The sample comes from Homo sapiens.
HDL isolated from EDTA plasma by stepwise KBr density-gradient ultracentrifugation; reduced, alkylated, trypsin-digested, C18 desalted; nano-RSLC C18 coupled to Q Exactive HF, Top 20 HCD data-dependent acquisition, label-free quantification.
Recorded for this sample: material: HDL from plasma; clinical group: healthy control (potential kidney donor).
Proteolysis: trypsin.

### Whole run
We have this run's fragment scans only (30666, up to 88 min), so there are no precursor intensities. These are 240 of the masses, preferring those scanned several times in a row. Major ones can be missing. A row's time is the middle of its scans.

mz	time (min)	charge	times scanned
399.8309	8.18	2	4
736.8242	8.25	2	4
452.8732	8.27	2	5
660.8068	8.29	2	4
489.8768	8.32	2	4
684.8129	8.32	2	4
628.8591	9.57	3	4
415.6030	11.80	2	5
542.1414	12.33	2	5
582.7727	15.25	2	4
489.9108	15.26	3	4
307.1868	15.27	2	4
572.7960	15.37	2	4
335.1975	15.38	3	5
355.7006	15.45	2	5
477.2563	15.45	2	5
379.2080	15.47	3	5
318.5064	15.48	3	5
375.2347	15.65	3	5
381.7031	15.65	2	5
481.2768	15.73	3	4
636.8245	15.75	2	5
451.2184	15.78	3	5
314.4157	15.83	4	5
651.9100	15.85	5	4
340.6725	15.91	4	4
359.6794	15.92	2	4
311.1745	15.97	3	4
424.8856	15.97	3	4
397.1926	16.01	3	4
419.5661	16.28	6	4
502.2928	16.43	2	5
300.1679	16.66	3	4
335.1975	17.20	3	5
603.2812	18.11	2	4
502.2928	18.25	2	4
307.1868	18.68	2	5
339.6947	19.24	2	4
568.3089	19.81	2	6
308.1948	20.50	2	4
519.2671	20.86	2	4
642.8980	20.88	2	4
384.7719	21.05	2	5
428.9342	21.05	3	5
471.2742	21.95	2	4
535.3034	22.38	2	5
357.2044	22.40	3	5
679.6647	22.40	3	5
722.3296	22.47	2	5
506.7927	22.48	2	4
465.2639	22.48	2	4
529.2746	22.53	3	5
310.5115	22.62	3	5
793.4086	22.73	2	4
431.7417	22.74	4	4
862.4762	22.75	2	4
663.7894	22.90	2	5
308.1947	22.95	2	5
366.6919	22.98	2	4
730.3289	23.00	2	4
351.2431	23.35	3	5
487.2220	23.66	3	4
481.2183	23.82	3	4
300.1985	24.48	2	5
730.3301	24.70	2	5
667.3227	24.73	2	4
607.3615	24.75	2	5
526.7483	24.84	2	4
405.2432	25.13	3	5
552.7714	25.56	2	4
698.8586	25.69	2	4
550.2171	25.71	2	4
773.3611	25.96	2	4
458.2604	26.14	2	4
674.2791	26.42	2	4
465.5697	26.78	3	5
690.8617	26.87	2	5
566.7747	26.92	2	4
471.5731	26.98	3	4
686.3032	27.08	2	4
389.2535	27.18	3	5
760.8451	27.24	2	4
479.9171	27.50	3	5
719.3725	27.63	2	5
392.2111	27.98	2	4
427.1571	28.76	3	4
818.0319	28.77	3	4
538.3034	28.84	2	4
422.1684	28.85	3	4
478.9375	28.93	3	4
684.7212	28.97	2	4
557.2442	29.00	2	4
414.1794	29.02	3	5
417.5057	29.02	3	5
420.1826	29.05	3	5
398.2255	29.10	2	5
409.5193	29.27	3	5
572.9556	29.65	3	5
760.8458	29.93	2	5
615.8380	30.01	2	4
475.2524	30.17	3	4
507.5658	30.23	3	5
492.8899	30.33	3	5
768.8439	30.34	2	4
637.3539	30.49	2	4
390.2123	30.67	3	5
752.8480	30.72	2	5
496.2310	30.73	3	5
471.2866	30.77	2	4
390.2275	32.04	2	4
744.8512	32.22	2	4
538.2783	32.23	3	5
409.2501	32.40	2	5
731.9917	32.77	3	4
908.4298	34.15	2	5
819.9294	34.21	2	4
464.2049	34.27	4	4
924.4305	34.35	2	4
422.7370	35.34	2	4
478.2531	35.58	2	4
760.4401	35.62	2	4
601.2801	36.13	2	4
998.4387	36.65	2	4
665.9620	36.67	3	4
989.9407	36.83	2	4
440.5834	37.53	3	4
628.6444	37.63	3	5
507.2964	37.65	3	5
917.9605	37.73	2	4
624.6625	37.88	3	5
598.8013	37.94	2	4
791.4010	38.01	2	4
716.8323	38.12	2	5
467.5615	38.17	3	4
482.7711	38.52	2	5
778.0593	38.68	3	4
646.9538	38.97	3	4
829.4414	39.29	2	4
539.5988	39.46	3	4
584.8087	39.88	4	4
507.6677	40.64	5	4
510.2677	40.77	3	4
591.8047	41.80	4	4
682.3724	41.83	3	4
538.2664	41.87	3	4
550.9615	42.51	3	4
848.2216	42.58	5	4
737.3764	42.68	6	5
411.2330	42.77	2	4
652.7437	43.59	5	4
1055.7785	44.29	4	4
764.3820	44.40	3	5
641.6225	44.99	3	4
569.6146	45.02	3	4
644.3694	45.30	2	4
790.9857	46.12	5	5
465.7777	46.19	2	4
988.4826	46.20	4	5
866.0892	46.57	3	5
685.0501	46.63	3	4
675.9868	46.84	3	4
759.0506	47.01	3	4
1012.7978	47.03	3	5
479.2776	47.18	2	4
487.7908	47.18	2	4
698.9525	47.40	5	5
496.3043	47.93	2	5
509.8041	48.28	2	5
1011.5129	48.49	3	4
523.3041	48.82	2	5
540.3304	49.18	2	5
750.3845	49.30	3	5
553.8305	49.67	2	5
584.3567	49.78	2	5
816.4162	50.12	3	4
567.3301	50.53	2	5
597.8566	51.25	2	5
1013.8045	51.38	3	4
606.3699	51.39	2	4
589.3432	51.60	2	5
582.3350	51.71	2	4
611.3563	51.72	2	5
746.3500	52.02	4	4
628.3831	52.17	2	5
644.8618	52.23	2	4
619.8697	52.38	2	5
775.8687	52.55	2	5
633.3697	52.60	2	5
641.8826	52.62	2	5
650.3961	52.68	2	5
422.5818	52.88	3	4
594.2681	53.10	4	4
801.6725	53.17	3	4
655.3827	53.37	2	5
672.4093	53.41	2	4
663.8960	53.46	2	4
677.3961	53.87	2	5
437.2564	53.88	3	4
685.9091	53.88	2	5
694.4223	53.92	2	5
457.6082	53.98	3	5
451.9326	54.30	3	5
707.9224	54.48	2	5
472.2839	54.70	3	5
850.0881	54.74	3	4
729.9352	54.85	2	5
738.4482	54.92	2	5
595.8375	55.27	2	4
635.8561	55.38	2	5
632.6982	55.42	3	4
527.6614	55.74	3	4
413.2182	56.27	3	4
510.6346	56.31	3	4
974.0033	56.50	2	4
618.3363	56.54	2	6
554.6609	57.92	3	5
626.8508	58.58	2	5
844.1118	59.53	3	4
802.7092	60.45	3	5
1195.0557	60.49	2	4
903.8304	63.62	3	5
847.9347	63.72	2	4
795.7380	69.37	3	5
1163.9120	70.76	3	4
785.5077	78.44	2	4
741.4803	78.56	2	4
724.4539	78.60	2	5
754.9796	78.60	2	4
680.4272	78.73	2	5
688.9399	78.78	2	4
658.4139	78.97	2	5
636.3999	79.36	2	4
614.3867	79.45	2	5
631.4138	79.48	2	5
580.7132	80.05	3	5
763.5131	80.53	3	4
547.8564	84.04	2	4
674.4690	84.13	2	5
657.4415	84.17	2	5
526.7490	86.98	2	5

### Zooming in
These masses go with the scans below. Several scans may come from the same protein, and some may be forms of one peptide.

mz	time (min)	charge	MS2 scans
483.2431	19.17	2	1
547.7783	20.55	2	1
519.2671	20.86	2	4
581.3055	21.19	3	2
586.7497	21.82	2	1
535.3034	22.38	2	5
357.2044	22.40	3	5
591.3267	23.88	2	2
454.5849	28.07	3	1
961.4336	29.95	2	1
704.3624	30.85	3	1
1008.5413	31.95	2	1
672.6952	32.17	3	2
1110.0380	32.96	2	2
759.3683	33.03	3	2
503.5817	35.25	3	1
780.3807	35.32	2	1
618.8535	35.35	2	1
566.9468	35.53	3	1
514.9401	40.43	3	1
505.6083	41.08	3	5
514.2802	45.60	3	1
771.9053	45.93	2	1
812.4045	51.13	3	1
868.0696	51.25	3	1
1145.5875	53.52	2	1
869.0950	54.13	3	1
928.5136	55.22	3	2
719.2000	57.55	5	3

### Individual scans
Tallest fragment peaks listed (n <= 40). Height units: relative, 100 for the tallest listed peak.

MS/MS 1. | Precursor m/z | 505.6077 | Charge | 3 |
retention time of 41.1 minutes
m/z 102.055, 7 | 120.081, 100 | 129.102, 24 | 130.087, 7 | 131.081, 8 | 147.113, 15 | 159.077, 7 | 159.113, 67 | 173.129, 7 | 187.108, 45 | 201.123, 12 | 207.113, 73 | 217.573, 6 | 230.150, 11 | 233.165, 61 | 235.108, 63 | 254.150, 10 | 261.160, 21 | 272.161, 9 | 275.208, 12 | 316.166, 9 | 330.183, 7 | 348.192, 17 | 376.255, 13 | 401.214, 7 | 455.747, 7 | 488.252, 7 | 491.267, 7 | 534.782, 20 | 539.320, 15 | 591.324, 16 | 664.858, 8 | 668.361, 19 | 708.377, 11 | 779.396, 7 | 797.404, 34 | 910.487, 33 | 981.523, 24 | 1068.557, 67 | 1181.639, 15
Rank 1: VSFLSALEEYTKK
ID confidence: secure
Source protein: Apolipoprotein A-I (APOA1, P02647)
Ions assigned: 147.113 -> y1+ | 275.208 -> y2+ | 376.255 -> y3+ | 539.320 -> y4+ | 668.361 -> y5+ | 797.404 -> y6+ | 910.487 -> y7+ | 455.747 -> y7++ | 981.523 -> y8+ | 491.267 -> y8++ | 1068.557 -> y9+ | 534.782 -> y9++ | 1181.639 -> y10+ | 591.324 -> y10++ | 664.858 -> y11++ | 708.377 -> y12++ | 187.108 -> b2+ | 129.102 -> y1-H2O+ | 130.087 -> y1-NH3+ | 261.160 -> y4-H2O++ | 779.396 -> y6-H2O+ | 316.166 -> b3-H2O+ | 159.113 -> a2+ | 131.081 -> internal SA-CO | 159.077 -> internal SA | 173.129 -> internal LS-CO | 201.123 -> internal LS | 207.113 -> internal SF-CO | 230.150 -> internal TK | 235.108 -> internal SF | 254.150 -> internal LSA-H2O | 272.161 -> internal LSA | 330.183 -> internal SFL-H2O | 348.192 -> internal SFL | 102.055 -> Imm-E | 120.081 -> Imm-F

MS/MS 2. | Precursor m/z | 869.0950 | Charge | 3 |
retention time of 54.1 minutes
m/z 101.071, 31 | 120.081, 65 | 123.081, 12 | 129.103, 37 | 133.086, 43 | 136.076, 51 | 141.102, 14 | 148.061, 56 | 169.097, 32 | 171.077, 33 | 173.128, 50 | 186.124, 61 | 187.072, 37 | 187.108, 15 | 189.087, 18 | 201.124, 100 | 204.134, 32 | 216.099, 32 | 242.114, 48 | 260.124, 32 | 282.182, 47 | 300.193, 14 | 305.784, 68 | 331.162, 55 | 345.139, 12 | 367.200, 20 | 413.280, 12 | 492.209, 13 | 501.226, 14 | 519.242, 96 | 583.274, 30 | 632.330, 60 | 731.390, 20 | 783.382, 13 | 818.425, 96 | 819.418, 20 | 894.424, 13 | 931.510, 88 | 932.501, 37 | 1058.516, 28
Rank 1: STAAMSTYTGIFTDQVLSVLK(+57.02)GEE
ID confidence: outside chance
Other candidates: STAAMSTYTGIFTDQVLSVLKGEE(+57.02) - outside chance; STAAMSTYTGIFTDQVLSVLKGE(+57.02)E - outside chance
Positional isomers that this scan does not fully resolve.
Source protein: Apolipoprotein C-II (APOC2, P02655), if the peptide is right
Ions assigned under the best match: 148.061 -> y1+ | 519.242 -> y4+ | 632.330 -> y5+ | 731.390 -> y6+ | 818.425 -> y7+ | 931.510 -> y8+ | 189.087 -> b2+ | 260.124 -> b3+ | 331.162 -> b4+ | 501.226 -> y4-H2O+ | 171.077 -> b2-H2O+ | 242.114 -> b3-H2O+ | 169.097 -> internal SV-H2O | 173.128 -> internal LS-CO | 187.072 -> internal GE | 187.108 -> internal SV | 201.124 -> internal LS | 282.182 -> internal VLS-H2O | 300.193 -> internal VLS | 345.139 -> internal TDQ | 413.280 -> internal LSVL | 492.209 -> internal FTDQ | 101.071 -> Imm-Q | 120.081 -> Imm-F | 136.076 -> Imm-Y

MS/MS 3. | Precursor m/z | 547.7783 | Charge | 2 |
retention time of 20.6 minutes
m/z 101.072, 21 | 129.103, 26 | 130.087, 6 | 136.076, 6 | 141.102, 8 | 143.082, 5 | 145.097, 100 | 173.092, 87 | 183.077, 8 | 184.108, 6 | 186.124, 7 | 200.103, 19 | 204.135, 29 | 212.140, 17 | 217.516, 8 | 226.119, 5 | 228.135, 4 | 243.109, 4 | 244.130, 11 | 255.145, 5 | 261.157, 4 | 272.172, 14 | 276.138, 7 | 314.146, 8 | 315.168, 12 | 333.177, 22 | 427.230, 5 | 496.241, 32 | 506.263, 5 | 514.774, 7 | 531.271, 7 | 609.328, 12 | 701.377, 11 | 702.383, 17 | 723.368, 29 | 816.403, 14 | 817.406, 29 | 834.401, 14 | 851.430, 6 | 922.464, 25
Rank 1: TAAQNLYE(+57.02)K
ID confidence: uncertain
Other candidates: TAAQNLYEK(+57.02) - outside chance
Positional isomers that this scan does not fully resolve.
Source protein: Apolipoprotein C-II (APOC2, P02655), if the peptide is right
Ions assigned under the best match: 333.177 -> y2+ | 496.241 -> y3+ | 609.328 -> y4+ | 723.368 -> y5+ | 851.430 -> y6+ | 922.464 -> y7+ | 173.092 -> b2+ | 244.130 -> b3+ | 129.103 -> y1-H2O+ | 130.087 -> y1-NH3+ | 315.168 -> y2-H2O+ | 834.401 -> y6-NH3+ | 226.119 -> b3-H2O+ | 145.097 -> a2+ | 143.082 -> internal AA | 200.103 -> internal AQ | 228.135 -> internal NL | 243.109 -> internal QN | 314.146 -> internal AQN | 427.230 -> internal AQNL | 101.072 -> Imm-Q | 136.076 -> Imm-Y

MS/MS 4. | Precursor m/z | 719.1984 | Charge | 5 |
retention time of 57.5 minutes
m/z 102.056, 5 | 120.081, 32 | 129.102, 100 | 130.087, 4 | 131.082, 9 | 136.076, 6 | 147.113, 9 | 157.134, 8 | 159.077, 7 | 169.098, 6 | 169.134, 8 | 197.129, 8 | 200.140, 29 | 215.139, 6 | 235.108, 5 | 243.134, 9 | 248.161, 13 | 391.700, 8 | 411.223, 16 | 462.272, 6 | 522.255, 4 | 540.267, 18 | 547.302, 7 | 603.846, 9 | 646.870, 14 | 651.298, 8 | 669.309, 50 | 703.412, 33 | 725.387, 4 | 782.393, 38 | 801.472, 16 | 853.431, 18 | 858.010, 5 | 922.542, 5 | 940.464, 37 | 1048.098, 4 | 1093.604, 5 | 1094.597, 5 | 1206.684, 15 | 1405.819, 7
Rank 1: AKPALEDLRQGLLPVLESFKVSFLSALEEYTK
ID confidence: probable
Source protein: Apolipoprotein A-I (APOA1, P02647)
Ions assigned: 147.113 -> y1+ | 248.161 -> y2+ | 411.223 -> y3+ | 540.267 -> y4+ | 669.309 -> y5+ | 782.393 -> y6+ | 391.700 -> y6++ | 853.431 -> y7+ | 940.464 -> y8+ | 200.140 -> b2+ | 725.387 -> b7+ | 646.870 -> b12++ | 1405.819 -> b13+ | 703.412 -> b13++ | 801.472 -> b15++ | 858.010 -> b16++ | 922.542 -> b17++ | 129.102 -> y1-H2O+ | 130.087 -> y1-NH3+ | 522.255 -> y4-H2O+ | 651.298 -> y5-H2O+ | 131.082 -> internal SA-CO | 159.077 -> internal SA | 169.098 -> internal PA | 169.134 -> internal PV-CO | 197.129 -> internal PV | 215.139 -> internal LE-CO | 235.108 -> internal SF | 243.134 -> internal LE | 462.272 -> internal SFKV | 102.056 -> Imm-E | 120.081 -> Imm-F | 136.076 -> Imm-Y

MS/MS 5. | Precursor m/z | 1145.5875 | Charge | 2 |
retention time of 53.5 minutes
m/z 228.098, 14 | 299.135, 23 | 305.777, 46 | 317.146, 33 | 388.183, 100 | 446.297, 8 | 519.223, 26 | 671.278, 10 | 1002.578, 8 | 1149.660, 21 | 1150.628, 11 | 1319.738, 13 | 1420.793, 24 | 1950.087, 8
Rank 1: (+57.02)-STAAMSTYTGIFTDQVLSVLK
ID confidence: uncertain
Source protein: Apolipoprotein C-II (APOC2, P02655), if the peptide is right
Ions assigned: 446.297 -> y4+ | 1002.578 -> y9+ | 1149.660 -> y10+ | 1319.738 -> y12+ | 1420.793 -> y13+ | 317.146 -> b3+ | 388.183 -> b4+ | 519.223 -> b5+ | 228.098 -> b2-H2O+ | 299.135 -> b3-H2O+

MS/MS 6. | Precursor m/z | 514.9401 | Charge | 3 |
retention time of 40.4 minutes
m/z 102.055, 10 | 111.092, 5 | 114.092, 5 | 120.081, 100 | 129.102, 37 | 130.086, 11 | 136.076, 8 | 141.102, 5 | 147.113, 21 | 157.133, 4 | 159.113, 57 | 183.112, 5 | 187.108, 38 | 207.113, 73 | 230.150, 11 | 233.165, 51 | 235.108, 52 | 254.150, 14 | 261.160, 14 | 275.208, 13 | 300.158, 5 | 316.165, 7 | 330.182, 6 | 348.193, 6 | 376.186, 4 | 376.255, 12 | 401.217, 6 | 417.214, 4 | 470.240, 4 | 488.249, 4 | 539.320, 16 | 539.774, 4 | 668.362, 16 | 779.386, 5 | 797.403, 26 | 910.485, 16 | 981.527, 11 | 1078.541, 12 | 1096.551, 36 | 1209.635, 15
Compared with scan 1, the neutral mass is about 28.00 Da heavier. The peaks in common include scan 1's y1+, y2+, y3+, y4+, y5+, y6+, y7+ and y8+. Shifted by that mass: scan 1's y9+ to 1096.551, y10+ to 1209.635.
Rank 1: VSFLS(+27.99)ALEEYTKK
ID confidence: probable
Source protein: Apolipoprotein A-I (APOA1, P02647)
Ions assigned: 147.113 -> y1+ | 275.208 -> y2+ | 376.255 -> y3+ | 539.320 -> y4+ | 668.362 -> y5+ | 797.403 -> y6+ | 910.485 -> y7+ | 981.527 -> y8+ | 1096.551 -> y9+ | 1209.635 -> y10+ | 187.108 -> b2+ | 129.102 -> y1-H2O+ | 130.086 -> y1-NH3+ | 261.160 -> y4-H2O++ | 779.386 -> y6-H2O+ | 1078.541 -> y9-H2O+ | 539.774 -> y9-H2O++ | 316.165 -> b3-H2O+ | 159.113 -> a2+ | 207.113 -> internal SF-CO | 230.150 -> internal TK | 235.108 -> internal SF | 300.158 -> internal LS(+27.99)A | 330.182 -> internal SFL-H2O | 348.193 -> internal SFL | 376.186 -> internal FLS(+27.99) | 102.055 -> Imm-E | 120.081 -> Imm-F | 136.076 -> Imm-Y

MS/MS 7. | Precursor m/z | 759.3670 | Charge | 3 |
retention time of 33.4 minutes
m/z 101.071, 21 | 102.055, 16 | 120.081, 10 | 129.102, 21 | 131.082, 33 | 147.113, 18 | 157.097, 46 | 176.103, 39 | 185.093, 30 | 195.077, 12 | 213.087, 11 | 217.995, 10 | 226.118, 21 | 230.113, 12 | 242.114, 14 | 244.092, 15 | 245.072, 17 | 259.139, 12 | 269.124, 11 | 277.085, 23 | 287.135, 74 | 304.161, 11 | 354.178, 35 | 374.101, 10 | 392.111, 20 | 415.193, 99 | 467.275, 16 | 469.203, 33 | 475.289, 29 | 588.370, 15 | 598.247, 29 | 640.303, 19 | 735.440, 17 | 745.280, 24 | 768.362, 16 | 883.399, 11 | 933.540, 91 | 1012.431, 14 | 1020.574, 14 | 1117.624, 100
Rank 1: GTQQPQQDEM(+15.99)PSPTFLTQVK
ID confidence: secure
Source protein: Apolipoprotein C-II (APOC2, P02655)
Ions assigned: 147.113 -> y1+ | 475.289 -> y4+ | 588.370 -> y5+ | 735.440 -> y6+ | 933.540 -> y8+ | 467.275 -> y8++ | 1020.574 -> y9+ | 1117.624 -> y10+ | 287.135 -> b3+ | 415.193 -> b4+ | 640.303 -> b6+ | 768.362 -> b7+ | 883.399 -> b8+ | 1012.431 -> b9+ | 129.102 -> y1-H2O+ | 269.124 -> b3-H2O+ | 131.082 -> a2+ | 259.139 -> a3+ | 157.097 -> internal PS-CO | 185.093 -> internal PS | 226.118 -> internal QP | 230.113 -> internal TQ | 244.092 -> internal QD | 277.085 -> internal EM(+15.99) | 354.178 -> internal QQP | 374.101 -> internal DEM(+15.99)-H2O | 392.111 -> internal DEM(+15.99) | 469.203 -> internal PQQD | 598.247 -> internal PQQDE | 745.280 -> internal PQQDEM(+15.99) | 101.071 -> Imm-Q | 102.055 -> Imm-E | 120.081 -> Imm-F

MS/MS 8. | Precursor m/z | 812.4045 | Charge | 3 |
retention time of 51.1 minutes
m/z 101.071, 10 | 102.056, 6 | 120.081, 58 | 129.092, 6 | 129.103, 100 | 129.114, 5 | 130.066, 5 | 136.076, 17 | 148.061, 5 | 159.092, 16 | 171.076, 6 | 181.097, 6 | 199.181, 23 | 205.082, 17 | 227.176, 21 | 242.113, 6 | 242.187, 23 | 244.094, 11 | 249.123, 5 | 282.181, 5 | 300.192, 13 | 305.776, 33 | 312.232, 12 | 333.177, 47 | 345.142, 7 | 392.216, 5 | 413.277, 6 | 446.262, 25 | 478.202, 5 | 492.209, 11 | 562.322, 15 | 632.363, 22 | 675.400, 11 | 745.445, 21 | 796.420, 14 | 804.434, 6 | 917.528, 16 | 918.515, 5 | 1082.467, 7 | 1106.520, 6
Rank 1: STAAM(+15.99)STYTGIFTDQVLSVLKGE
ID confidence: probable
Source protein: Apolipoprotein C-II (APOC2, P02655)
Ions assigned: 148.061 -> y1+ | 205.082 -> y2+ | 333.177 -> y3+ | 446.262 -> y4+ | 632.363 -> y6+ | 745.445 -> y7+ | 478.202 -> b5+ | 171.076 -> b2-H2O+ | 242.113 -> b3-H2O+ | 282.181 -> internal VLS-H2O | 300.192 -> internal VLS | 345.142 -> internal TDQ | 413.277 -> internal LSVL | 492.209 -> internal FTDQ | 101.071 -> Imm-Q | 102.056 -> Imm-E | 120.081 -> Imm-F | 136.076 -> Imm-Y

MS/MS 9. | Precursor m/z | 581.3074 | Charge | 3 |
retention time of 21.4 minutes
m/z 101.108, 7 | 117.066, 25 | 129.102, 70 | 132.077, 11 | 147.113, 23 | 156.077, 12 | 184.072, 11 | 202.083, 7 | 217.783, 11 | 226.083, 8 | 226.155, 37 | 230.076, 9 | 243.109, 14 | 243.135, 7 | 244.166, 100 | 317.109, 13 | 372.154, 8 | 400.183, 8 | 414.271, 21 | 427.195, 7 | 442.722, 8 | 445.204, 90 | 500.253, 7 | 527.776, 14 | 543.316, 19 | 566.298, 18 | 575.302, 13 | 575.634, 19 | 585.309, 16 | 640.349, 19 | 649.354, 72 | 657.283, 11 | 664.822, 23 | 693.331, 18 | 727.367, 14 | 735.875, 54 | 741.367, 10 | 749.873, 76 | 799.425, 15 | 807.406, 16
Rank 1: (+57.02)-SGKDPDRFRPDGLPK
ID confidence: favoured
Other candidates: SGK(+57.02)DPDRFRPDGLPK - outside chance
Positional isomers that this scan does not fully resolve.
Source protein: Serum amyloid A-4 protein (SAA4, P35542), if the peptide is right
Ions assigned under the best match: 147.113 -> y1+ | 244.166 -> y2+ | 414.271 -> y4+ | 543.316 -> y9++ | 649.354 -> y11++ | 799.425 -> y14++ | 202.083 -> b2+ | 445.204 -> b4+ | 657.283 -> b6+ | 664.822 -> b11++ | 693.331 -> b12++ | 749.873 -> b13++ | 129.102 -> y1-H2O+ | 226.155 -> y2-H2O+ | 640.349 -> y11-H2O++ | 184.072 -> b2-H2O+ | 427.195 -> b4-H2O+ | 741.367 -> b13-NH3++ | 117.066 -> a1+ | 575.302 -> p-H2O+++ | 575.634 -> p-NH3+++ | 101.108 -> Imm-K

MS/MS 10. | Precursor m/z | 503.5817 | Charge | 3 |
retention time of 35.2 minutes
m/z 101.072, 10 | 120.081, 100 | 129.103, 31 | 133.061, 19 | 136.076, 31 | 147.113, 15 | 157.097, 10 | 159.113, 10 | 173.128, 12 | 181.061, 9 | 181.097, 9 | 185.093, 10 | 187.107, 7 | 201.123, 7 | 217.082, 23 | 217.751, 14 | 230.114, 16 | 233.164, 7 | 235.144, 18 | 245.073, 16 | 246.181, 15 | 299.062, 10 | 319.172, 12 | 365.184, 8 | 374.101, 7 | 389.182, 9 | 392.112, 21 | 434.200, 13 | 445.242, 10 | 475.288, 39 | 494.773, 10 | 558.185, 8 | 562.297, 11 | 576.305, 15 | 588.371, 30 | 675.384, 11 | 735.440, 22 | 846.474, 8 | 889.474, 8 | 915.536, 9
Against scan 7, this peptide measures about 767.36 Da lighter. Shared peaks include that scan's y1+, y4+, y5+ and y6+. Moved by the same mass: that scan's b9+ to 245.073 (b2+ here).
Rank 1: DEM(+15.99)PSPTFLTQVK
ID confidence: secure
Source protein: Apolipoprotein C-II (APOC2, P02655)
Ions assigned: 147.113 -> y1+ | 246.181 -> y2+ | 475.288 -> y4+ | 588.371 -> y5+ | 735.440 -> y6+ | 245.073 -> b2+ | 392.112 -> b3+ | 129.103 -> y1-H2O+ | 915.536 -> y8-H2O+ | 374.101 -> b3-H2O+ | 558.185 -> b5-H2O+ | 217.082 -> a2+ | 157.097 -> internal PS-CO | 185.093 -> internal PS | 230.114 -> internal TQ | 101.072 -> Imm-Q | 120.081 -> Imm-F

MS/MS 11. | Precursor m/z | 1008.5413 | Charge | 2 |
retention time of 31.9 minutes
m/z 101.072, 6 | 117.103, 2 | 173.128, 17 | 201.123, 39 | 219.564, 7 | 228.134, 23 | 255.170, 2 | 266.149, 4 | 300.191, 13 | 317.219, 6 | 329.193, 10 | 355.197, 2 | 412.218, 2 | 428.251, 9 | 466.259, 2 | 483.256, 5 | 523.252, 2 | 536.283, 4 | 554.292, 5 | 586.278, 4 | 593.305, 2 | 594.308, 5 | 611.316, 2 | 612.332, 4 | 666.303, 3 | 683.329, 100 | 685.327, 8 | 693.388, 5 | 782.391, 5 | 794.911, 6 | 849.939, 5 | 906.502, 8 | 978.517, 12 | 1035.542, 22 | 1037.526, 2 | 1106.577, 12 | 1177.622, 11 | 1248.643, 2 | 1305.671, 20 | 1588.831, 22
Rank 1: TVVQPSVGAAAGPVVPPC(+57.02)PGR
ID confidence: secure
Source protein: Alpha-2-HS-glycoprotein (AHSG, P02765)
Ions assigned: 329.193 -> y3+ | 586.278 -> y5+ | 683.329 -> y6+ | 782.391 -> y7+ | 978.517 -> y9+ | 1035.542 -> y10+ | 1106.577 -> y11+ | 1177.622 -> y12+ | 1248.643 -> y13+ | 1305.671 -> y14+ | 1588.831 -> y17+ | 794.911 -> y17++ | 201.123 -> b2+ | 300.191 -> b3+ | 428.251 -> b4+ | 612.332 -> b6+ | 666.303 -> y6-NH3+ | 849.939 -> y18-H2O++ | 693.388 -> b7-H2O+ | 173.128 -> a2+ | 228.134 -> internal VQ | 412.218 -> internal VQPS | 483.256 -> internal PSVGAA | 101.072 -> Imm-Q

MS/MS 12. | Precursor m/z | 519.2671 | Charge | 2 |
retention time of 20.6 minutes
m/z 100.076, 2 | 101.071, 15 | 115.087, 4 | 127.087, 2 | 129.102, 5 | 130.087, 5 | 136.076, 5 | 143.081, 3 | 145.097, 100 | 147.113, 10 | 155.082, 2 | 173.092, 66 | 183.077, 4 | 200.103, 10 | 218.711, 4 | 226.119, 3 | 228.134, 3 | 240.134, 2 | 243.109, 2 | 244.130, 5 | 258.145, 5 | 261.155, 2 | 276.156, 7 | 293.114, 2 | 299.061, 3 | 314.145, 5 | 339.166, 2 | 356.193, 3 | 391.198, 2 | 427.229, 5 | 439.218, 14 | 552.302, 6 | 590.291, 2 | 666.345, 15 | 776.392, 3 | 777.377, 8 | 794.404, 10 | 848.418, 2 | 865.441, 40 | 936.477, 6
Rank 1: TAAQNLYEK
ID confidence: secure
Source protein: Apolipoprotein C-II (APOC2, P02655)
Ions assigned: 147.113 -> y1+ | 276.156 -> y2+ | 439.218 -> y3+ | 552.302 -> y4+ | 666.345 -> y5+ | 794.404 -> y6+ | 865.441 -> y7+ | 936.477 -> y8+ | 173.092 -> b2+ | 244.130 -> b3+ | 129.102 -> y1-H2O+ | 130.087 -> y1-NH3+ | 258.145 -> y2-H2O+ | 776.392 -> y6-H2O+ | 777.377 -> y6-NH3+ | 848.418 -> y7-NH3+ | 155.082 -> b2-H2O+ | 226.119 -> b3-H2O+ | 145.097 -> a2+ | 115.087 -> internal AA-CO | 143.081 -> internal AA | 200.103 -> internal AQ | 228.134 -> internal NL | 243.109 -> internal QN | 293.114 -> internal YE | 314.145 -> internal AQN | 356.193 -> internal QNL | 391.198 -> internal NLY | 427.229 -> internal AQNL | 101.071 -> Imm-Q | 136.076 -> Imm-Y

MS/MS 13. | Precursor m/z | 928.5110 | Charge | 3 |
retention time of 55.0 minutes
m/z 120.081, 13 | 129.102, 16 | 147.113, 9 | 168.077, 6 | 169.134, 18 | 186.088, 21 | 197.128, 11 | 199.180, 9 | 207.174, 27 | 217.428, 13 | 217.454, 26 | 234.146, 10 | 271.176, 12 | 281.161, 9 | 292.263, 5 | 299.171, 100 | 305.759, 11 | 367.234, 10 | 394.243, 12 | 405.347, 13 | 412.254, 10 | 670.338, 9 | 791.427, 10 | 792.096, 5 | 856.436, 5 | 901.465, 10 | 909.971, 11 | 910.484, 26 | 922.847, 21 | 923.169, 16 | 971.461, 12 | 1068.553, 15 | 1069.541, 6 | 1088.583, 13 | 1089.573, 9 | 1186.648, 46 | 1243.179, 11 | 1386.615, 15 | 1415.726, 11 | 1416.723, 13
Rank 1: QGLLPVLESFK(+57.02)VSFLSALEEYTKK
ID confidence: outside chance
Other candidates: QGLLPVLE(+57.02)SFKVSFLSALEEYTKK - outside chance
Positional isomers that this scan does not fully resolve.
Source protein: Apolipoprotein A-I (APOA1, P02647), if the peptide is right
Ions assigned under the best match: 147.113 -> y1+ | 910.484 -> y7+ | 1068.553 -> y9+ | 1415.726 -> y12+ | 1088.583 -> y18++ | 1186.648 -> y20++ | 1243.179 -> y21++ | 186.088 -> b2+ | 299.171 -> b3+ | 412.254 -> b4+ | 129.102 -> y1-H2O+ | 168.077 -> b2-H2O+ | 281.161 -> b3-H2O+ | 394.243 -> b4-H2O+ | 271.176 -> a3+ | 922.847 -> p-NH3+++ | 169.134 -> internal PV-CO | 197.128 -> internal PV | 120.081 -> Imm-F | 1416.723 -> y12+ M+1

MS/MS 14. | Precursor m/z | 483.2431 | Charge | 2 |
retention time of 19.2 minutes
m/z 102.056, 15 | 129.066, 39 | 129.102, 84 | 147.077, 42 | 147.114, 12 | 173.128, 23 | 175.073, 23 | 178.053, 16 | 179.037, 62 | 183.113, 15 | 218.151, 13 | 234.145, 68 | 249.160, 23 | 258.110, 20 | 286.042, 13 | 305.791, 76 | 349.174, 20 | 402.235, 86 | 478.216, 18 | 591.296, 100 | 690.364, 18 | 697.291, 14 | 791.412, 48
Rank 1: SSTVLEDSK
ID confidence: secure
Source protein: Serum amyloid A-4 protein (SAA4, P35542)
Ions assigned: 147.114 -> y1+ | 234.145 -> y2+ | 349.174 -> y3+ | 478.216 -> y4+ | 591.296 -> y5+ | 690.364 -> y6+ | 791.412 -> y7+ | 175.073 -> b2+ | 129.102 -> y1-H2O+ | 258.110 -> b3-H2O+ | 147.077 -> a2+ | 102.056 -> Imm-E

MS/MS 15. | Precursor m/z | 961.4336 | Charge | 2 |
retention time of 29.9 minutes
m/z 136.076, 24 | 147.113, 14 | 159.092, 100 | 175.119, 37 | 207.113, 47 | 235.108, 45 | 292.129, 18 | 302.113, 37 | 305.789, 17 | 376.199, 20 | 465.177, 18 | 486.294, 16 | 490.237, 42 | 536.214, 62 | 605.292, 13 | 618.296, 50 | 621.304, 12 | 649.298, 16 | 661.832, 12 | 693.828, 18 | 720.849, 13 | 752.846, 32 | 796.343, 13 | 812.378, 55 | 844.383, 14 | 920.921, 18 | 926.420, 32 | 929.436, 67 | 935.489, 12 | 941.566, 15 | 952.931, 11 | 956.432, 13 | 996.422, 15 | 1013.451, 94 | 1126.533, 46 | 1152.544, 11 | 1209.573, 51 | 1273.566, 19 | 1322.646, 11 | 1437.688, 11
Rank 1: AYWDIM(+15.99)ISNH(+57.02)QNSNR
ID confidence: probable
Source protein: Serum amyloid A-4 protein (SAA4, P35542)
Ions assigned: 175.119 -> y1+ | 490.237 -> y4+ | 618.296 -> y5+ | 812.378 -> y6+ | 926.420 -> y7+ | 1013.451 -> y8+ | 1126.533 -> y9+ | 1273.566 -> y10+ | 693.828 -> y11++ | 844.383 -> y13++ | 235.108 -> b2+ | 536.214 -> b4+ | 649.298 -> b5+ | 996.422 -> y8-NH3+ | 1209.573 -> y10-CH4SO+ | 661.832 -> y11-CH4SO++ | 1437.688 -> y12-CH4SO+ | 207.113 -> a2+ | 621.304 -> a5+ | 929.436 -> p-CH4SO++ | 302.113 -> internal WD | 465.177 -> internal YWD | 136.076 -> Imm-Y | 159.092 -> Imm-W

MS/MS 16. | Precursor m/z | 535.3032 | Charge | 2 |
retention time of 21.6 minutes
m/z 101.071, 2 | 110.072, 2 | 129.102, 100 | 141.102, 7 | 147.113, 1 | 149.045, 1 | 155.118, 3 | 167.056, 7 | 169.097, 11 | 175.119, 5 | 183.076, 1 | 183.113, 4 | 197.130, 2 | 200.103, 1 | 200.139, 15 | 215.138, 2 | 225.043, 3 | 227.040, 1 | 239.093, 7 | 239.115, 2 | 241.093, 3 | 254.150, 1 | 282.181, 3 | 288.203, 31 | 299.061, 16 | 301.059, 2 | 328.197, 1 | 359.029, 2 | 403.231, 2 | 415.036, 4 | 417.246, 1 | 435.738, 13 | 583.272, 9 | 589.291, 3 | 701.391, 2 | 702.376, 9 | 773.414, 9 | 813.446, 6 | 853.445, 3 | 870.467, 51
Rank 1: AKPALE(+57.02)DLR
ID confidence: favoured
Source protein: Apolipoprotein A-I (APOA1, P02647), if the peptide is right
Ions assigned: 175.119 -> y1+ | 288.203 -> y2+ | 403.231 -> y3+ | 589.291 -> y4+ | 702.376 -> y5+ | 773.414 -> y6+ | 870.467 -> y7+ | 435.738 -> y7++ | 200.139 -> b2+ | 853.445 -> y7-NH3+ | 183.113 -> b2-NH3+ | 141.102 -> internal PA-CO | 169.097 -> internal PA | 282.181 -> internal PAL | 583.272 -> internal PALE(+57.02)D

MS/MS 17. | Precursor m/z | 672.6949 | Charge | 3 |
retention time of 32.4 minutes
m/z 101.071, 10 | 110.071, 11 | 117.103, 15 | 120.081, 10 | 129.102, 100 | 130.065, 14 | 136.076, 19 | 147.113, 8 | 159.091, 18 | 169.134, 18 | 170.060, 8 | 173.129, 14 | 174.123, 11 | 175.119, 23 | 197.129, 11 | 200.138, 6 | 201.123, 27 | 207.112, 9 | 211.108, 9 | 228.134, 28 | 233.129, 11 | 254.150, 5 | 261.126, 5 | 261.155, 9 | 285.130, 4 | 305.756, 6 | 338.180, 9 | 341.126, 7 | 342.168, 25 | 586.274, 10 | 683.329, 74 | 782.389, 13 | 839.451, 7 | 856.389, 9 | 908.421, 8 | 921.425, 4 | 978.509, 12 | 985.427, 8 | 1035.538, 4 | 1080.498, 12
The same neutral mass as scan 11, at another charge and at about the same time. Shared peaks include that scan's b2+, y5+, y6+, y7+, y9+ and y10+.
Rank 1: TVVQPSVGAAAGPVVPPC(+57.02)PGR
ID confidence: probable
Source protein: Alpha-2-HS-glycoprotein (AHSG, P02765)
Ions assigned: 175.119 -> y1+ | 586.274 -> y5+ | 683.329 -> y6+ | 342.168 -> y6++ | 782.389 -> y7+ | 978.509 -> y9+ | 1035.538 -> y10+ | 201.123 -> b2+ | 285.130 -> y5-NH3++ | 173.129 -> a2+ | 228.134 -> internal VGA | 254.150 -> internal GPV | 101.071 -> Imm-Q

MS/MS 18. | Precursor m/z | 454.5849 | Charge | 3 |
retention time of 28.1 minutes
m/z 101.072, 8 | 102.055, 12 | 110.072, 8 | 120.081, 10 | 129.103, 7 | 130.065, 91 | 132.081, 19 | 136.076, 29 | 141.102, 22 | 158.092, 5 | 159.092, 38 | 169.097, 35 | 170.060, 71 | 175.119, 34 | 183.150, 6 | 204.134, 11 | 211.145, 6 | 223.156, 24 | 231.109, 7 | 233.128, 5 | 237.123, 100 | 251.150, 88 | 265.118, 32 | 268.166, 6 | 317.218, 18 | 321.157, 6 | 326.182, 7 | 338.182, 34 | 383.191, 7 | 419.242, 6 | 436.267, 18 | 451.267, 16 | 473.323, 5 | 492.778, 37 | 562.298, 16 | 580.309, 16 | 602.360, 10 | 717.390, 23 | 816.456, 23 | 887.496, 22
Rank 1: TYLPAVDEK(+57.02)LR
ID confidence: favoured
Source protein: Apolipoprotein C-II (APOC2, P02655), if the peptide is right
Ions assigned: 175.119 -> y1+ | 473.323 -> y3+ | 602.360 -> y4+ | 717.390 -> y5+ | 816.456 -> y6+ | 887.496 -> y7+ | 492.778 -> y8++ | 265.118 -> b2+ | 158.092 -> y1-NH3+ | 237.123 -> a2+ | 268.166 -> internal PAV | 383.191 -> internal PAVD | 102.055 -> Imm-E | 136.076 -> Imm-Y

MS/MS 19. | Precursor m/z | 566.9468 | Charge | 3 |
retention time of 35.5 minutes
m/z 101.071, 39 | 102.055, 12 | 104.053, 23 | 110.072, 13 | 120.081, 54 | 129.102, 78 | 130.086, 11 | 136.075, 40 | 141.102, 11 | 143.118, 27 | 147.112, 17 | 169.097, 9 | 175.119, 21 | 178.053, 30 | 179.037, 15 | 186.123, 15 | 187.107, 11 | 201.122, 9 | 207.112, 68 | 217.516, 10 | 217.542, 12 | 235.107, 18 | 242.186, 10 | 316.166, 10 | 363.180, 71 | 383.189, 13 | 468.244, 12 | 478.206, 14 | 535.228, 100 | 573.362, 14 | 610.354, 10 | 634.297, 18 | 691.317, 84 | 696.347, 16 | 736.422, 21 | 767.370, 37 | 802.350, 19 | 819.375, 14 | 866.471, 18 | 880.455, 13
Rank 1: SFFK(+57.02)EALQGVGDMGR
ID confidence: outside chance
Other candidates: SFFKE(+57.02)ALQGVGDMGR - outside chance; (+57.02)-SFFKEALQGVGDMGR - outside chance
Positional isomers that this scan does not fully resolve.
Source protein: Serum amyloid A-4 protein (SAA4, P35542), if the peptide is right
Ions assigned under the best match: 175.119 -> y1+ | 363.180 -> y3+ | 478.206 -> y4+ | 535.228 -> y5+ | 634.297 -> y6+ | 691.317 -> y7+ | 819.375 -> y8+ | 235.107 -> b2+ | 767.370 -> b6+ | 880.455 -> b7+ | 802.350 -> y8-NH3+ | 207.112 -> a2+ | 101.071 -> Imm-Q | 102.055 -> Imm-E | 104.053 -> Imm-M | 120.081 -> Imm-F

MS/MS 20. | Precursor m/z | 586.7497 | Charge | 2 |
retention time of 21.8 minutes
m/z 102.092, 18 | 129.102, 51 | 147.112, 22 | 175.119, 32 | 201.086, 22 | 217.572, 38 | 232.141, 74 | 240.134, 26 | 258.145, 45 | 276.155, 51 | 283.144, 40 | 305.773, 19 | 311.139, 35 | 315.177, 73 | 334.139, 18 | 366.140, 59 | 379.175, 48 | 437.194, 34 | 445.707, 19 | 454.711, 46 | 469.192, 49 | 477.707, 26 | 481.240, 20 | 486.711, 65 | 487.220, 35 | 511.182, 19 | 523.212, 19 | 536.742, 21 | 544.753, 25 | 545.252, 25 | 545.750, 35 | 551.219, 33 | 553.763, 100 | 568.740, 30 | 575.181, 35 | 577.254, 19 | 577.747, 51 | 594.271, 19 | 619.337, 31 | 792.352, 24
Rank 1: unidentified

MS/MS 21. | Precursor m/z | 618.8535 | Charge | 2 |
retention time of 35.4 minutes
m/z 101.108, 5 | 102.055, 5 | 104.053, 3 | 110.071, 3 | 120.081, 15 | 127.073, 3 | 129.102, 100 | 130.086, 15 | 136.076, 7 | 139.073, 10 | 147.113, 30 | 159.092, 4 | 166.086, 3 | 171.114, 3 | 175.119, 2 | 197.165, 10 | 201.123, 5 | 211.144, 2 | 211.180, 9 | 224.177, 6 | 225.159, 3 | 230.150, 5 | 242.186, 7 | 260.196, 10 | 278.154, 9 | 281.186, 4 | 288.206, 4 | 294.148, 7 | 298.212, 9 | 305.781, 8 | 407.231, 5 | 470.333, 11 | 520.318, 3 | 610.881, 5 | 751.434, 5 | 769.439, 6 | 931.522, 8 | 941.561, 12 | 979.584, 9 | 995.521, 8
Rank 1: KLSSW(+31.99)VLLMK
ID confidence: outside chance
Source protein: Alpha-1-antitrypsin (SERPINA1, P01009), if the peptide is right
Ions assigned: 147.113 -> y1+ | 278.154 -> y2+ | 995.521 -> y8+ | 242.186 -> b2+ | 129.102 -> y1-H2O+ | 130.086 -> y1-NH3+ | 224.177 -> b2-H2O+ | 225.159 -> b2-NH3+ | 941.561 -> b8-H2O+ | 101.108 -> a1+ | 104.053 -> Imm-M | 159.092 -> Imm-W

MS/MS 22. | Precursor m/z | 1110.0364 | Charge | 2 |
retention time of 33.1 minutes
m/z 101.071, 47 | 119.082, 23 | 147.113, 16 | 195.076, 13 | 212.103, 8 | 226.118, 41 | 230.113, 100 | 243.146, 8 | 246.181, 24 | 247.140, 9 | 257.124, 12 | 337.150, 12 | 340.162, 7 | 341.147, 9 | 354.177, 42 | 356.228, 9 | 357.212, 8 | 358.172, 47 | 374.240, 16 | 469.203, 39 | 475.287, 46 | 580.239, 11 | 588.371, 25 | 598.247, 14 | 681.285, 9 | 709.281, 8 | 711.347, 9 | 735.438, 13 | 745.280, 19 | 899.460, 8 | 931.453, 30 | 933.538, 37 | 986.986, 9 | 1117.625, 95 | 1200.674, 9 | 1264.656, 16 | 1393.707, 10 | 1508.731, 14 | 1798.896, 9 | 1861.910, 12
Relative to scan 7, this peptide measures about 57.02 Da lighter. Shared peaks include that scan's y1+, y4+, y5+, y6+, y8+ and y10+. Shifted by that mass: that scan's b3+ to 230.113 (b2+ here), b4+ to 358.172 (b3+ here), b7+ to 711.347 (b6+ here).
Rank 1: TQQPQQDEM(+15.99)PSPTFLTQVK
ID confidence: secure
Source protein: Apolipoprotein C-II (APOC2, P02655)
Ions assigned: 147.113 -> y1+ | 246.181 -> y2+ | 374.240 -> y3+ | 475.287 -> y4+ | 588.371 -> y5+ | 735.438 -> y6+ | 933.538 -> y8+ | 1117.625 -> y10+ | 1264.656 -> y11+ | 1393.707 -> y12+ | 1508.731 -> y13+ | 1861.910 -> y16+ | 931.453 -> y16++ | 230.113 -> b2+ | 358.172 -> b3+ | 711.347 -> b6+ | 356.228 -> y3-H2O+ | 357.212 -> y3-NH3+ | 899.460 -> y16-CH4SO++ | 212.103 -> b2-H2O+ | 340.162 -> b3-H2O+ | 341.147 -> b3-NH3+ | 226.118 -> internal QP | 257.124 -> internal QQ | 354.177 -> internal QQP | 469.203 -> internal PQQD | 598.247 -> internal PQQDE | 745.280 -> internal PQQDEM(+15.99) | 101.071 -> Imm-Q

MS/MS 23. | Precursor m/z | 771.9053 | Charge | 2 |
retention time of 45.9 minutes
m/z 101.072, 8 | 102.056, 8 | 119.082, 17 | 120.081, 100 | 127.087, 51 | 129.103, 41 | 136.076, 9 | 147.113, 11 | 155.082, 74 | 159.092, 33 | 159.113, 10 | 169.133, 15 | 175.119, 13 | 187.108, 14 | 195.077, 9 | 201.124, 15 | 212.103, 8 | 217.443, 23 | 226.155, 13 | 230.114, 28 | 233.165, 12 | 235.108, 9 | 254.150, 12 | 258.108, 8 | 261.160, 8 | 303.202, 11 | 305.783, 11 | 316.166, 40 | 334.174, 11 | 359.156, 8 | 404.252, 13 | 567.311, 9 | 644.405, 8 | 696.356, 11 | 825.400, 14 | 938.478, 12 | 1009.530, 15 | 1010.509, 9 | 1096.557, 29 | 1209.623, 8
Same neutral mass as scan 6, at another charge, but 6 min later. A modification may sit on another residue here, which would move the fragments between the two sites. Shared peaks include scan 6's b2+, y1+, y9+ and y10+.
Rank 1: VSFLSALEEYTK(+27.99)K
ID confidence: favoured
Other candidates: VSFLSALEEYT(+27.99)KK - outside chance
Positional isomers that this scan does not fully resolve.
Source protein: Apolipoprotein A-I (APOA1, P02647)
Ions assigned under the best match: 147.113 -> y1+ | 303.202 -> y2+ | 404.252 -> y3+ | 567.311 -> y4+ | 696.356 -> y5+ | 825.400 -> y6+ | 938.478 -> y7+ | 1009.530 -> y8+ | 1096.557 -> y9+ | 1209.623 -> y10+ | 187.108 -> b2+ | 334.174 -> b3+ | 129.103 -> y1-H2O+ | 316.166 -> b3-H2O+ | 159.113 -> a2+ | 201.124 -> internal LS | 233.165 -> internal FL-CO | 235.108 -> internal SF | 261.160 -> internal FL | 102.056 -> Imm-E | 120.081 -> Imm-F | 136.076 -> Imm-Y

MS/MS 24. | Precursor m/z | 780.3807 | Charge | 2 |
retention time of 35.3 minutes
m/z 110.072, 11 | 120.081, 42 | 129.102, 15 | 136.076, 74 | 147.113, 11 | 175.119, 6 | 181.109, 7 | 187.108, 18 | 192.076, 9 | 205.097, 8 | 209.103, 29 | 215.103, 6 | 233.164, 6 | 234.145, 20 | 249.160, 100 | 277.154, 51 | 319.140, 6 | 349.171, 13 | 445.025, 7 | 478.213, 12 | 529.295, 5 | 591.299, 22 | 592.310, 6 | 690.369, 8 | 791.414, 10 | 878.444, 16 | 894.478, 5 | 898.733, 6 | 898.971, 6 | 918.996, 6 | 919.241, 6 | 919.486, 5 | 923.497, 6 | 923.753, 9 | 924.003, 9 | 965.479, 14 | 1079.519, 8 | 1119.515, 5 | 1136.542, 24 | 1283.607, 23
Relative to scan 14, this peptide measures about 594.28 Da heavier. Shared peaks include that scan's y1+, y2+, y3+, y4+, y5+, y6+ and y7+.
Rank 1: YLFGNSSTVLEDSK
ID confidence: secure
Source protein: Serum amyloid A-4 protein (SAA4, P35542)
Ions assigned: 147.113 -> y1+ | 234.145 -> y2+ | 349.171 -> y3+ | 478.213 -> y4+ | 591.299 -> y5+ | 690.369 -> y6+ | 791.414 -> y7+ | 878.444 -> y8+ | 965.479 -> y9+ | 1079.519 -> y10+ | 1136.542 -> y11+ | 1283.607 -> y12+ | 277.154 -> b2+ | 129.102 -> y1-H2O+ | 1119.515 -> y11-NH3+ | 249.160 -> a2+ | 205.097 -> internal FG | 319.140 -> internal FGN | 120.081 -> Imm-F | 136.076 -> Imm-Y

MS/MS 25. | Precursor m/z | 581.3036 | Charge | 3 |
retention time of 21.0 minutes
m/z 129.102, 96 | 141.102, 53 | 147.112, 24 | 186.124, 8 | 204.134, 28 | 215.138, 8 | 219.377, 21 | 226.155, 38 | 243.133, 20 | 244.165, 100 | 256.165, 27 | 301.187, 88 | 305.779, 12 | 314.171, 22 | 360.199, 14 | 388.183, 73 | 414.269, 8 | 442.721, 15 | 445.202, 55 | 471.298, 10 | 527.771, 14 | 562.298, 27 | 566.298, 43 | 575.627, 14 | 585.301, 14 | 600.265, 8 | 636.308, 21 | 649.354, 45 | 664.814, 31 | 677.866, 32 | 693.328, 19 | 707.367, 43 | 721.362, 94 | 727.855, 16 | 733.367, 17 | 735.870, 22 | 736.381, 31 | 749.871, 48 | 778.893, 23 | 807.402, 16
Rank 1: (+57.02)-SGKDPDRFRPDGLPK
ID confidence: outside chance
Other candidates: SGK(+57.02)DPDRFRPDGLPK - outside chance; SGKD(+57.02)PDRFRPDGLPK - outside chance; SGKDPDRFRPD(+57.02)GLPK - outside chance
Positional isomers that this scan does not fully resolve.
Source protein: Serum amyloid A-4 protein (SAA4, P35542), if the peptide is right
Ions assigned under the best match: 147.112 -> y1+ | 244.165 -> y2+ | 414.269 -> y4+ | 649.354 -> y11++ | 445.202 -> b4+ | 664.814 -> b11++ | 693.328 -> b12++ | 749.871 -> b13++ | 129.102 -> y1-H2O+ | 226.155 -> y2-H2O+ | 575.627 -> p-NH3+++

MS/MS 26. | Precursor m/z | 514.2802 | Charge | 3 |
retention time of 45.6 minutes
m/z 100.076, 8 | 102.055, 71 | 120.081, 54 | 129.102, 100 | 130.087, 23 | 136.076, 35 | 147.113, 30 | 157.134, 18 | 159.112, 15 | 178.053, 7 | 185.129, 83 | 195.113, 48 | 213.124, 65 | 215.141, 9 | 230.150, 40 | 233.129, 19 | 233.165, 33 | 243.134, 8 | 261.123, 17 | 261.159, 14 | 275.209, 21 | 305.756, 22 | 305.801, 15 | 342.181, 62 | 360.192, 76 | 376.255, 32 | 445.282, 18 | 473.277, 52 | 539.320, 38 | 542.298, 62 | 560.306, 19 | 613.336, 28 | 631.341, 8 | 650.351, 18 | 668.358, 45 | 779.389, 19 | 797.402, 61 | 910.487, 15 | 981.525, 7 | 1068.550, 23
Relative to scan 1, the neutral mass is about 26.02 Da heavier. The peaks in common include that scan's y2+, y3+, y4+, y5+, y6+, y7+, y8+ and y9+. Moved by the same mass: scan 1's b2+ to 213.124.
Rank 1: (+26.02)-VSFLSALEEYTKK
ID confidence: probable
Source protein: Apolipoprotein A-I (APOA1, P02647)
Ions assigned: 147.113 -> y1+ | 275.209 -> y2+ | 376.255 -> y3+ | 539.320 -> y4+ | 668.358 -> y5+ | 797.402 -> y6+ | 910.487 -> y7+ | 981.525 -> y8+ | 1068.550 -> y9+ | 213.124 -> b2+ | 360.192 -> b3+ | 473.277 -> b4+ | 560.306 -> b5+ | 631.341 -> b6+ | 129.102 -> y1-H2O+ | 130.087 -> y1-NH3+ | 261.159 -> y4-H2O++ | 650.351 -> y5-H2O+ | 779.389 -> y6-H2O+ | 195.113 -> b2-H2O+ | 342.181 -> b3-H2O+ | 542.298 -> b5-H2O+ | 613.336 -> b6-H2O+ | 185.129 -> a2+ | 445.282 -> a4+ | 215.141 -> internal LE-CO | 230.150 -> internal TK | 243.134 -> internal LE | 102.055 -> Imm-E | 120.081 -> Imm-F | 136.076 -> Imm-Y

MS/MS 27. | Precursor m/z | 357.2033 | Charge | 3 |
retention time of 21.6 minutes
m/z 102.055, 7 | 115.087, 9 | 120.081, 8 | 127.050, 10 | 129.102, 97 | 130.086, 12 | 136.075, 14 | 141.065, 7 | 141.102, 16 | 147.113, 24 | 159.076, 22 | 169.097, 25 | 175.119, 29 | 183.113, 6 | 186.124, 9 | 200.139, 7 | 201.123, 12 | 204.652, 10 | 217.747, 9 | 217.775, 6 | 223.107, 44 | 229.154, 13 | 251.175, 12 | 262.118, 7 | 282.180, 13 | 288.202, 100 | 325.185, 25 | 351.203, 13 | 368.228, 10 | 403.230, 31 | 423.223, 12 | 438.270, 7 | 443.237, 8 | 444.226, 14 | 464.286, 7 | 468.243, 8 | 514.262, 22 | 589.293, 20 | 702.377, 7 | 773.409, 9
Rank 1: AKPALE(+57.02)DLR
ID confidence: favoured
Source protein: Apolipoprotein A-I (APOA1, P02647), if the peptide is right
Ions assigned: 175.119 -> y1+ | 288.202 -> y2+ | 403.230 -> y3+ | 589.293 -> y4+ | 702.377 -> y5+ | 773.409 -> y6+ | 200.139 -> b2+ | 368.228 -> b4+ | 183.113 -> b2-NH3+ | 464.286 -> b5-NH3+ | 325.185 -> b6-H2O++ | 351.203 -> p-H2O+++ | 282.180 -> internal PAL | 468.243 -> internal PALE(+57.02)

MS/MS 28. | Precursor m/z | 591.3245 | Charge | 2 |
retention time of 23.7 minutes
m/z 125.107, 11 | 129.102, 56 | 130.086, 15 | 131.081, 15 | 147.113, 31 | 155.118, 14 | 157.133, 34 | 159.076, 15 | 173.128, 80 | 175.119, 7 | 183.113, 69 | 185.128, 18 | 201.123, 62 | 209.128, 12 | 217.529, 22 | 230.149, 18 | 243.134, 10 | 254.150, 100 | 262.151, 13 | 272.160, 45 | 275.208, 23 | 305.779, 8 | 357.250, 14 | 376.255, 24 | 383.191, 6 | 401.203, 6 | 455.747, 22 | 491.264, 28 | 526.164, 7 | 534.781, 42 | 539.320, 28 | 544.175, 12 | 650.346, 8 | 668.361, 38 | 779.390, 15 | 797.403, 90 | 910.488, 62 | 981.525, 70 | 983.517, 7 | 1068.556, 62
Against scan 1, this peptide measures about 333.17 Da lighter. Shared peaks include scan 1's y5+, y6+, y7+, y7++, y8+, y8++, y9+ and y9++.
Rank 1: LSALEEYTKK
ID confidence: secure
Source protein: Apolipoprotein A-I (APOA1, P02647)
Ions assigned: 147.113 -> y1+ | 275.208 -> y2+ | 376.255 -> y3+ | 539.320 -> y4+ | 668.361 -> y5+ | 797.403 -> y6+ | 910.488 -> y7+ | 455.747 -> y7++ | 981.525 -> y8+ | 491.264 -> y8++ | 1068.556 -> y9+ | 534.781 -> y9++ | 201.123 -> b2+ | 272.160 -> b3+ | 129.102 -> y1-H2O+ | 130.086 -> y1-NH3+ | 650.346 -> y5-H2O+ | 779.390 -> y6-H2O+ | 183.113 -> b2-H2O+ | 254.150 -> b3-H2O+ | 173.128 -> a2+ | 131.081 -> internal SA-CO | 157.133 -> internal AL-CO | 159.076 -> internal SA | 185.128 -> internal AL | 230.149 -> internal TK | 243.134 -> internal LE | 401.203 -> internal SALE

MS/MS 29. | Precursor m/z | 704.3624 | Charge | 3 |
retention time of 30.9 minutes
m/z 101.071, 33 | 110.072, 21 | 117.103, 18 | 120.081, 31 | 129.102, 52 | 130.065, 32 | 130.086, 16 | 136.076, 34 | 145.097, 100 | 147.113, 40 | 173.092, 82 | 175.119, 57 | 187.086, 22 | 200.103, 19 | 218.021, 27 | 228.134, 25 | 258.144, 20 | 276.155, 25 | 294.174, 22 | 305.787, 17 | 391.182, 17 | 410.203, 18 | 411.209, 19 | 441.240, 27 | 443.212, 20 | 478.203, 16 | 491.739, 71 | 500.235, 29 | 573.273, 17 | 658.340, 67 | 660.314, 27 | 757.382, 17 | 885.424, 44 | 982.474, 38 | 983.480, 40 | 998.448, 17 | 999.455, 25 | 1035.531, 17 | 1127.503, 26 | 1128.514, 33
Rank 1: TAAQNLYEK(+57.02)TYLPAVDEK
ID confidence: outside chance
Other candidates: TAAQNLYE(+57.02)KTYLPAVDEK - outside chance
Positional isomers that this scan does not fully resolve.
Source protein: Apolipoprotein C-II (APOC2, P02655), if the peptide is right
Ions assigned under the best match: 147.113 -> y1+ | 276.155 -> y2+ | 391.182 -> y3+ | 658.340 -> y6+ | 1035.531 -> y9+ | 173.092 -> b2+ | 129.102 -> y1-H2O+ | 130.086 -> y1-NH3+ | 258.144 -> y2-H2O+ | 145.097 -> a2+ | 101.071 -> Imm-Q | 136.076 -> Imm-Y

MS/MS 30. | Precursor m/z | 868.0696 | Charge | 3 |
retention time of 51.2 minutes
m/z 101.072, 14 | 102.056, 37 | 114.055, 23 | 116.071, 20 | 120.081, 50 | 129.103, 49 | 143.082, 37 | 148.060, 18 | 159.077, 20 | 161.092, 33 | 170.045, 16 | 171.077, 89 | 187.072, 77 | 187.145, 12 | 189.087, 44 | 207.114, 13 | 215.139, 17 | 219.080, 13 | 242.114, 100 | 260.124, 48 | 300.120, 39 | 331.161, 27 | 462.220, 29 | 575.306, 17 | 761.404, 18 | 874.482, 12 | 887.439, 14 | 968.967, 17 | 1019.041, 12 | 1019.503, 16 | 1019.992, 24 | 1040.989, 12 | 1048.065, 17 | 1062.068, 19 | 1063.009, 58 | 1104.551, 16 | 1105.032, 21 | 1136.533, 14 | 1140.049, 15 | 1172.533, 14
Rank 1: STAAM(+15.99)STYTGIFTDQVLSVLKGEE plus a calcium ion in place of two protons (+37.947 Da), site not determined
ID confidence: probable
Source protein: Apolipoprotein C-II (APOC2, P02655)
Ions assigned: 148.060 -> y1+ | 462.220 -> y4+ | 575.306 -> y5+ | 761.404 -> y7+ | 874.482 -> y8+ | 887.439 -> y16++ | 968.967 -> y17++ | 1019.503 -> y18++ | 1063.009 -> y19++ | 1136.533 -> y20++ | 189.087 -> b2+ | 260.124 -> b3+ | 331.161 -> b4+ | 171.077 -> b2-H2O+ | 242.114 -> b3-H2O+ | 161.092 -> a2+ | 143.082 -> internal AA | 159.077 -> internal TG | 187.072 -> internal GE | 219.080 -> internal AM(+15.99) | 101.072 -> Imm-Q | 102.056 -> Imm-E | 120.081 -> Imm-F

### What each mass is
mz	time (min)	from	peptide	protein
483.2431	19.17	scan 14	SSTVLEDSK	SAA4
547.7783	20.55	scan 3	TAAQNLYE(+57.02)K (only a guess)	APOC2, if the peptide is right
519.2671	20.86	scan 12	TAAQNLYEK	APOC2
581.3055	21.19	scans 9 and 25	(+57.02)-SGKDPDRFRPDGLPK (uncertain)	SAA4, if the peptide is right
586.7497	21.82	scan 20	unknown	-
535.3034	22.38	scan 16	AKPALE(+57.02)DLR (uncertain)	APOA1, if the peptide is right
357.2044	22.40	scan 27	AKPALE(+57.02)DLR (uncertain)	APOA1, if the peptide is right
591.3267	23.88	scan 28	LSALEEYTKK	APOA1
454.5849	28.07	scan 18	TYLPAVDEK(+57.02)LR (uncertain)	APOC2, if the peptide is right
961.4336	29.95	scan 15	AYWDIM(+15.99)ISNH(+57.02)QNSNR	SAA4
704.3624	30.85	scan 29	TAAQNLYEK(+57.02)TYLPAVDEK (only a guess)	APOC2, if the peptide is right
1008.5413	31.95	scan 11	TVVQPSVGAAAGPVVPPC(+57.02)PGR	AHSG
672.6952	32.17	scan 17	TVVQPSVGAAAGPVVPPC(+57.02)PGR	AHSG
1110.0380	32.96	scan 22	TQQPQQDEM(+15.99)PSPTFLTQVK	APOC2
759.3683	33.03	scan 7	GTQQPQQDEM(+15.99)PSPTFLTQVK	APOC2
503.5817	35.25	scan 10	DEM(+15.99)PSPTFLTQVK	APOC2
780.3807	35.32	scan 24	YLFGNSSTVLEDSK	SAA4
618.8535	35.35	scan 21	KLSSW(+31.99)VLLMK (only a guess)	SERPINA1, if the peptide is right
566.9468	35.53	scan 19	SFFK(+57.02)EALQGVGDMGR (only a guess)	SAA4, if the peptide is right
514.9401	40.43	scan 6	VSFLS(+27.99)ALEEYTKK	APOA1
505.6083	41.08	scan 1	VSFLSALEEYTKK	APOA1
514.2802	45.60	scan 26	(+26.02)-VSFLSALEEYTKK	APOA1
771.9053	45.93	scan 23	VSFLSALEEYTK(+27.99)K (site uncertain)	APOA1
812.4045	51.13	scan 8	STAAM(+15.99)STYTGIFTDQVLSVLKGE	APOC2
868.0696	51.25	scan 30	STAAM(+15.99)STYTGIFTDQVLSVLKGEE, carrying a calcium ion in place of two protons (+37.947 Da) at an undetermined site	APOC2
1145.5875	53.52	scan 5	(+57.02)-STAAMSTYTGIFTDQVLSVLK (only a guess)	APOC2, if the peptide is right
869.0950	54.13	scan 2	STAAMSTYTGIFTDQVLSVLK(+57.02)GEE (only a guess)	APOC2, if the peptide is right
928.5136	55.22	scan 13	QGLLPVLESFK(+57.02)VSFLSALEEYTKK (only a guess)	APOA1, if the peptide is right
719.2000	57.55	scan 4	AKPALEDLRQGLLPVLESFKVSFLSALEEYTK	APOA1

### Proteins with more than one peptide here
- Scans 1, 4, 6, 23, 26 and 28: 3 peptides of Apolipoprotein A-I (APOA1, P02647). These scans cover residues 231-263 of its 267 residues. Scans 13, 16 and 27 may belong here too.
- Scans 7, 8, 10, 12, 22 and 30: 6 peptides of Apolipoprotein C-II (APOC2, P02655). These scans cover residues 22-41, 53-61 and 78-101 of its 101 residues. Scans 2, 3, 5, 18 and 29 may belong here too.
- Scans 14, 15 and 24: 3 peptides of Serum amyloid A-4 protein (SAA4, P35542). These scans cover residues 38-52 and 90-103 of its 130 residues. Scans 9, 19 and 25 may belong here too.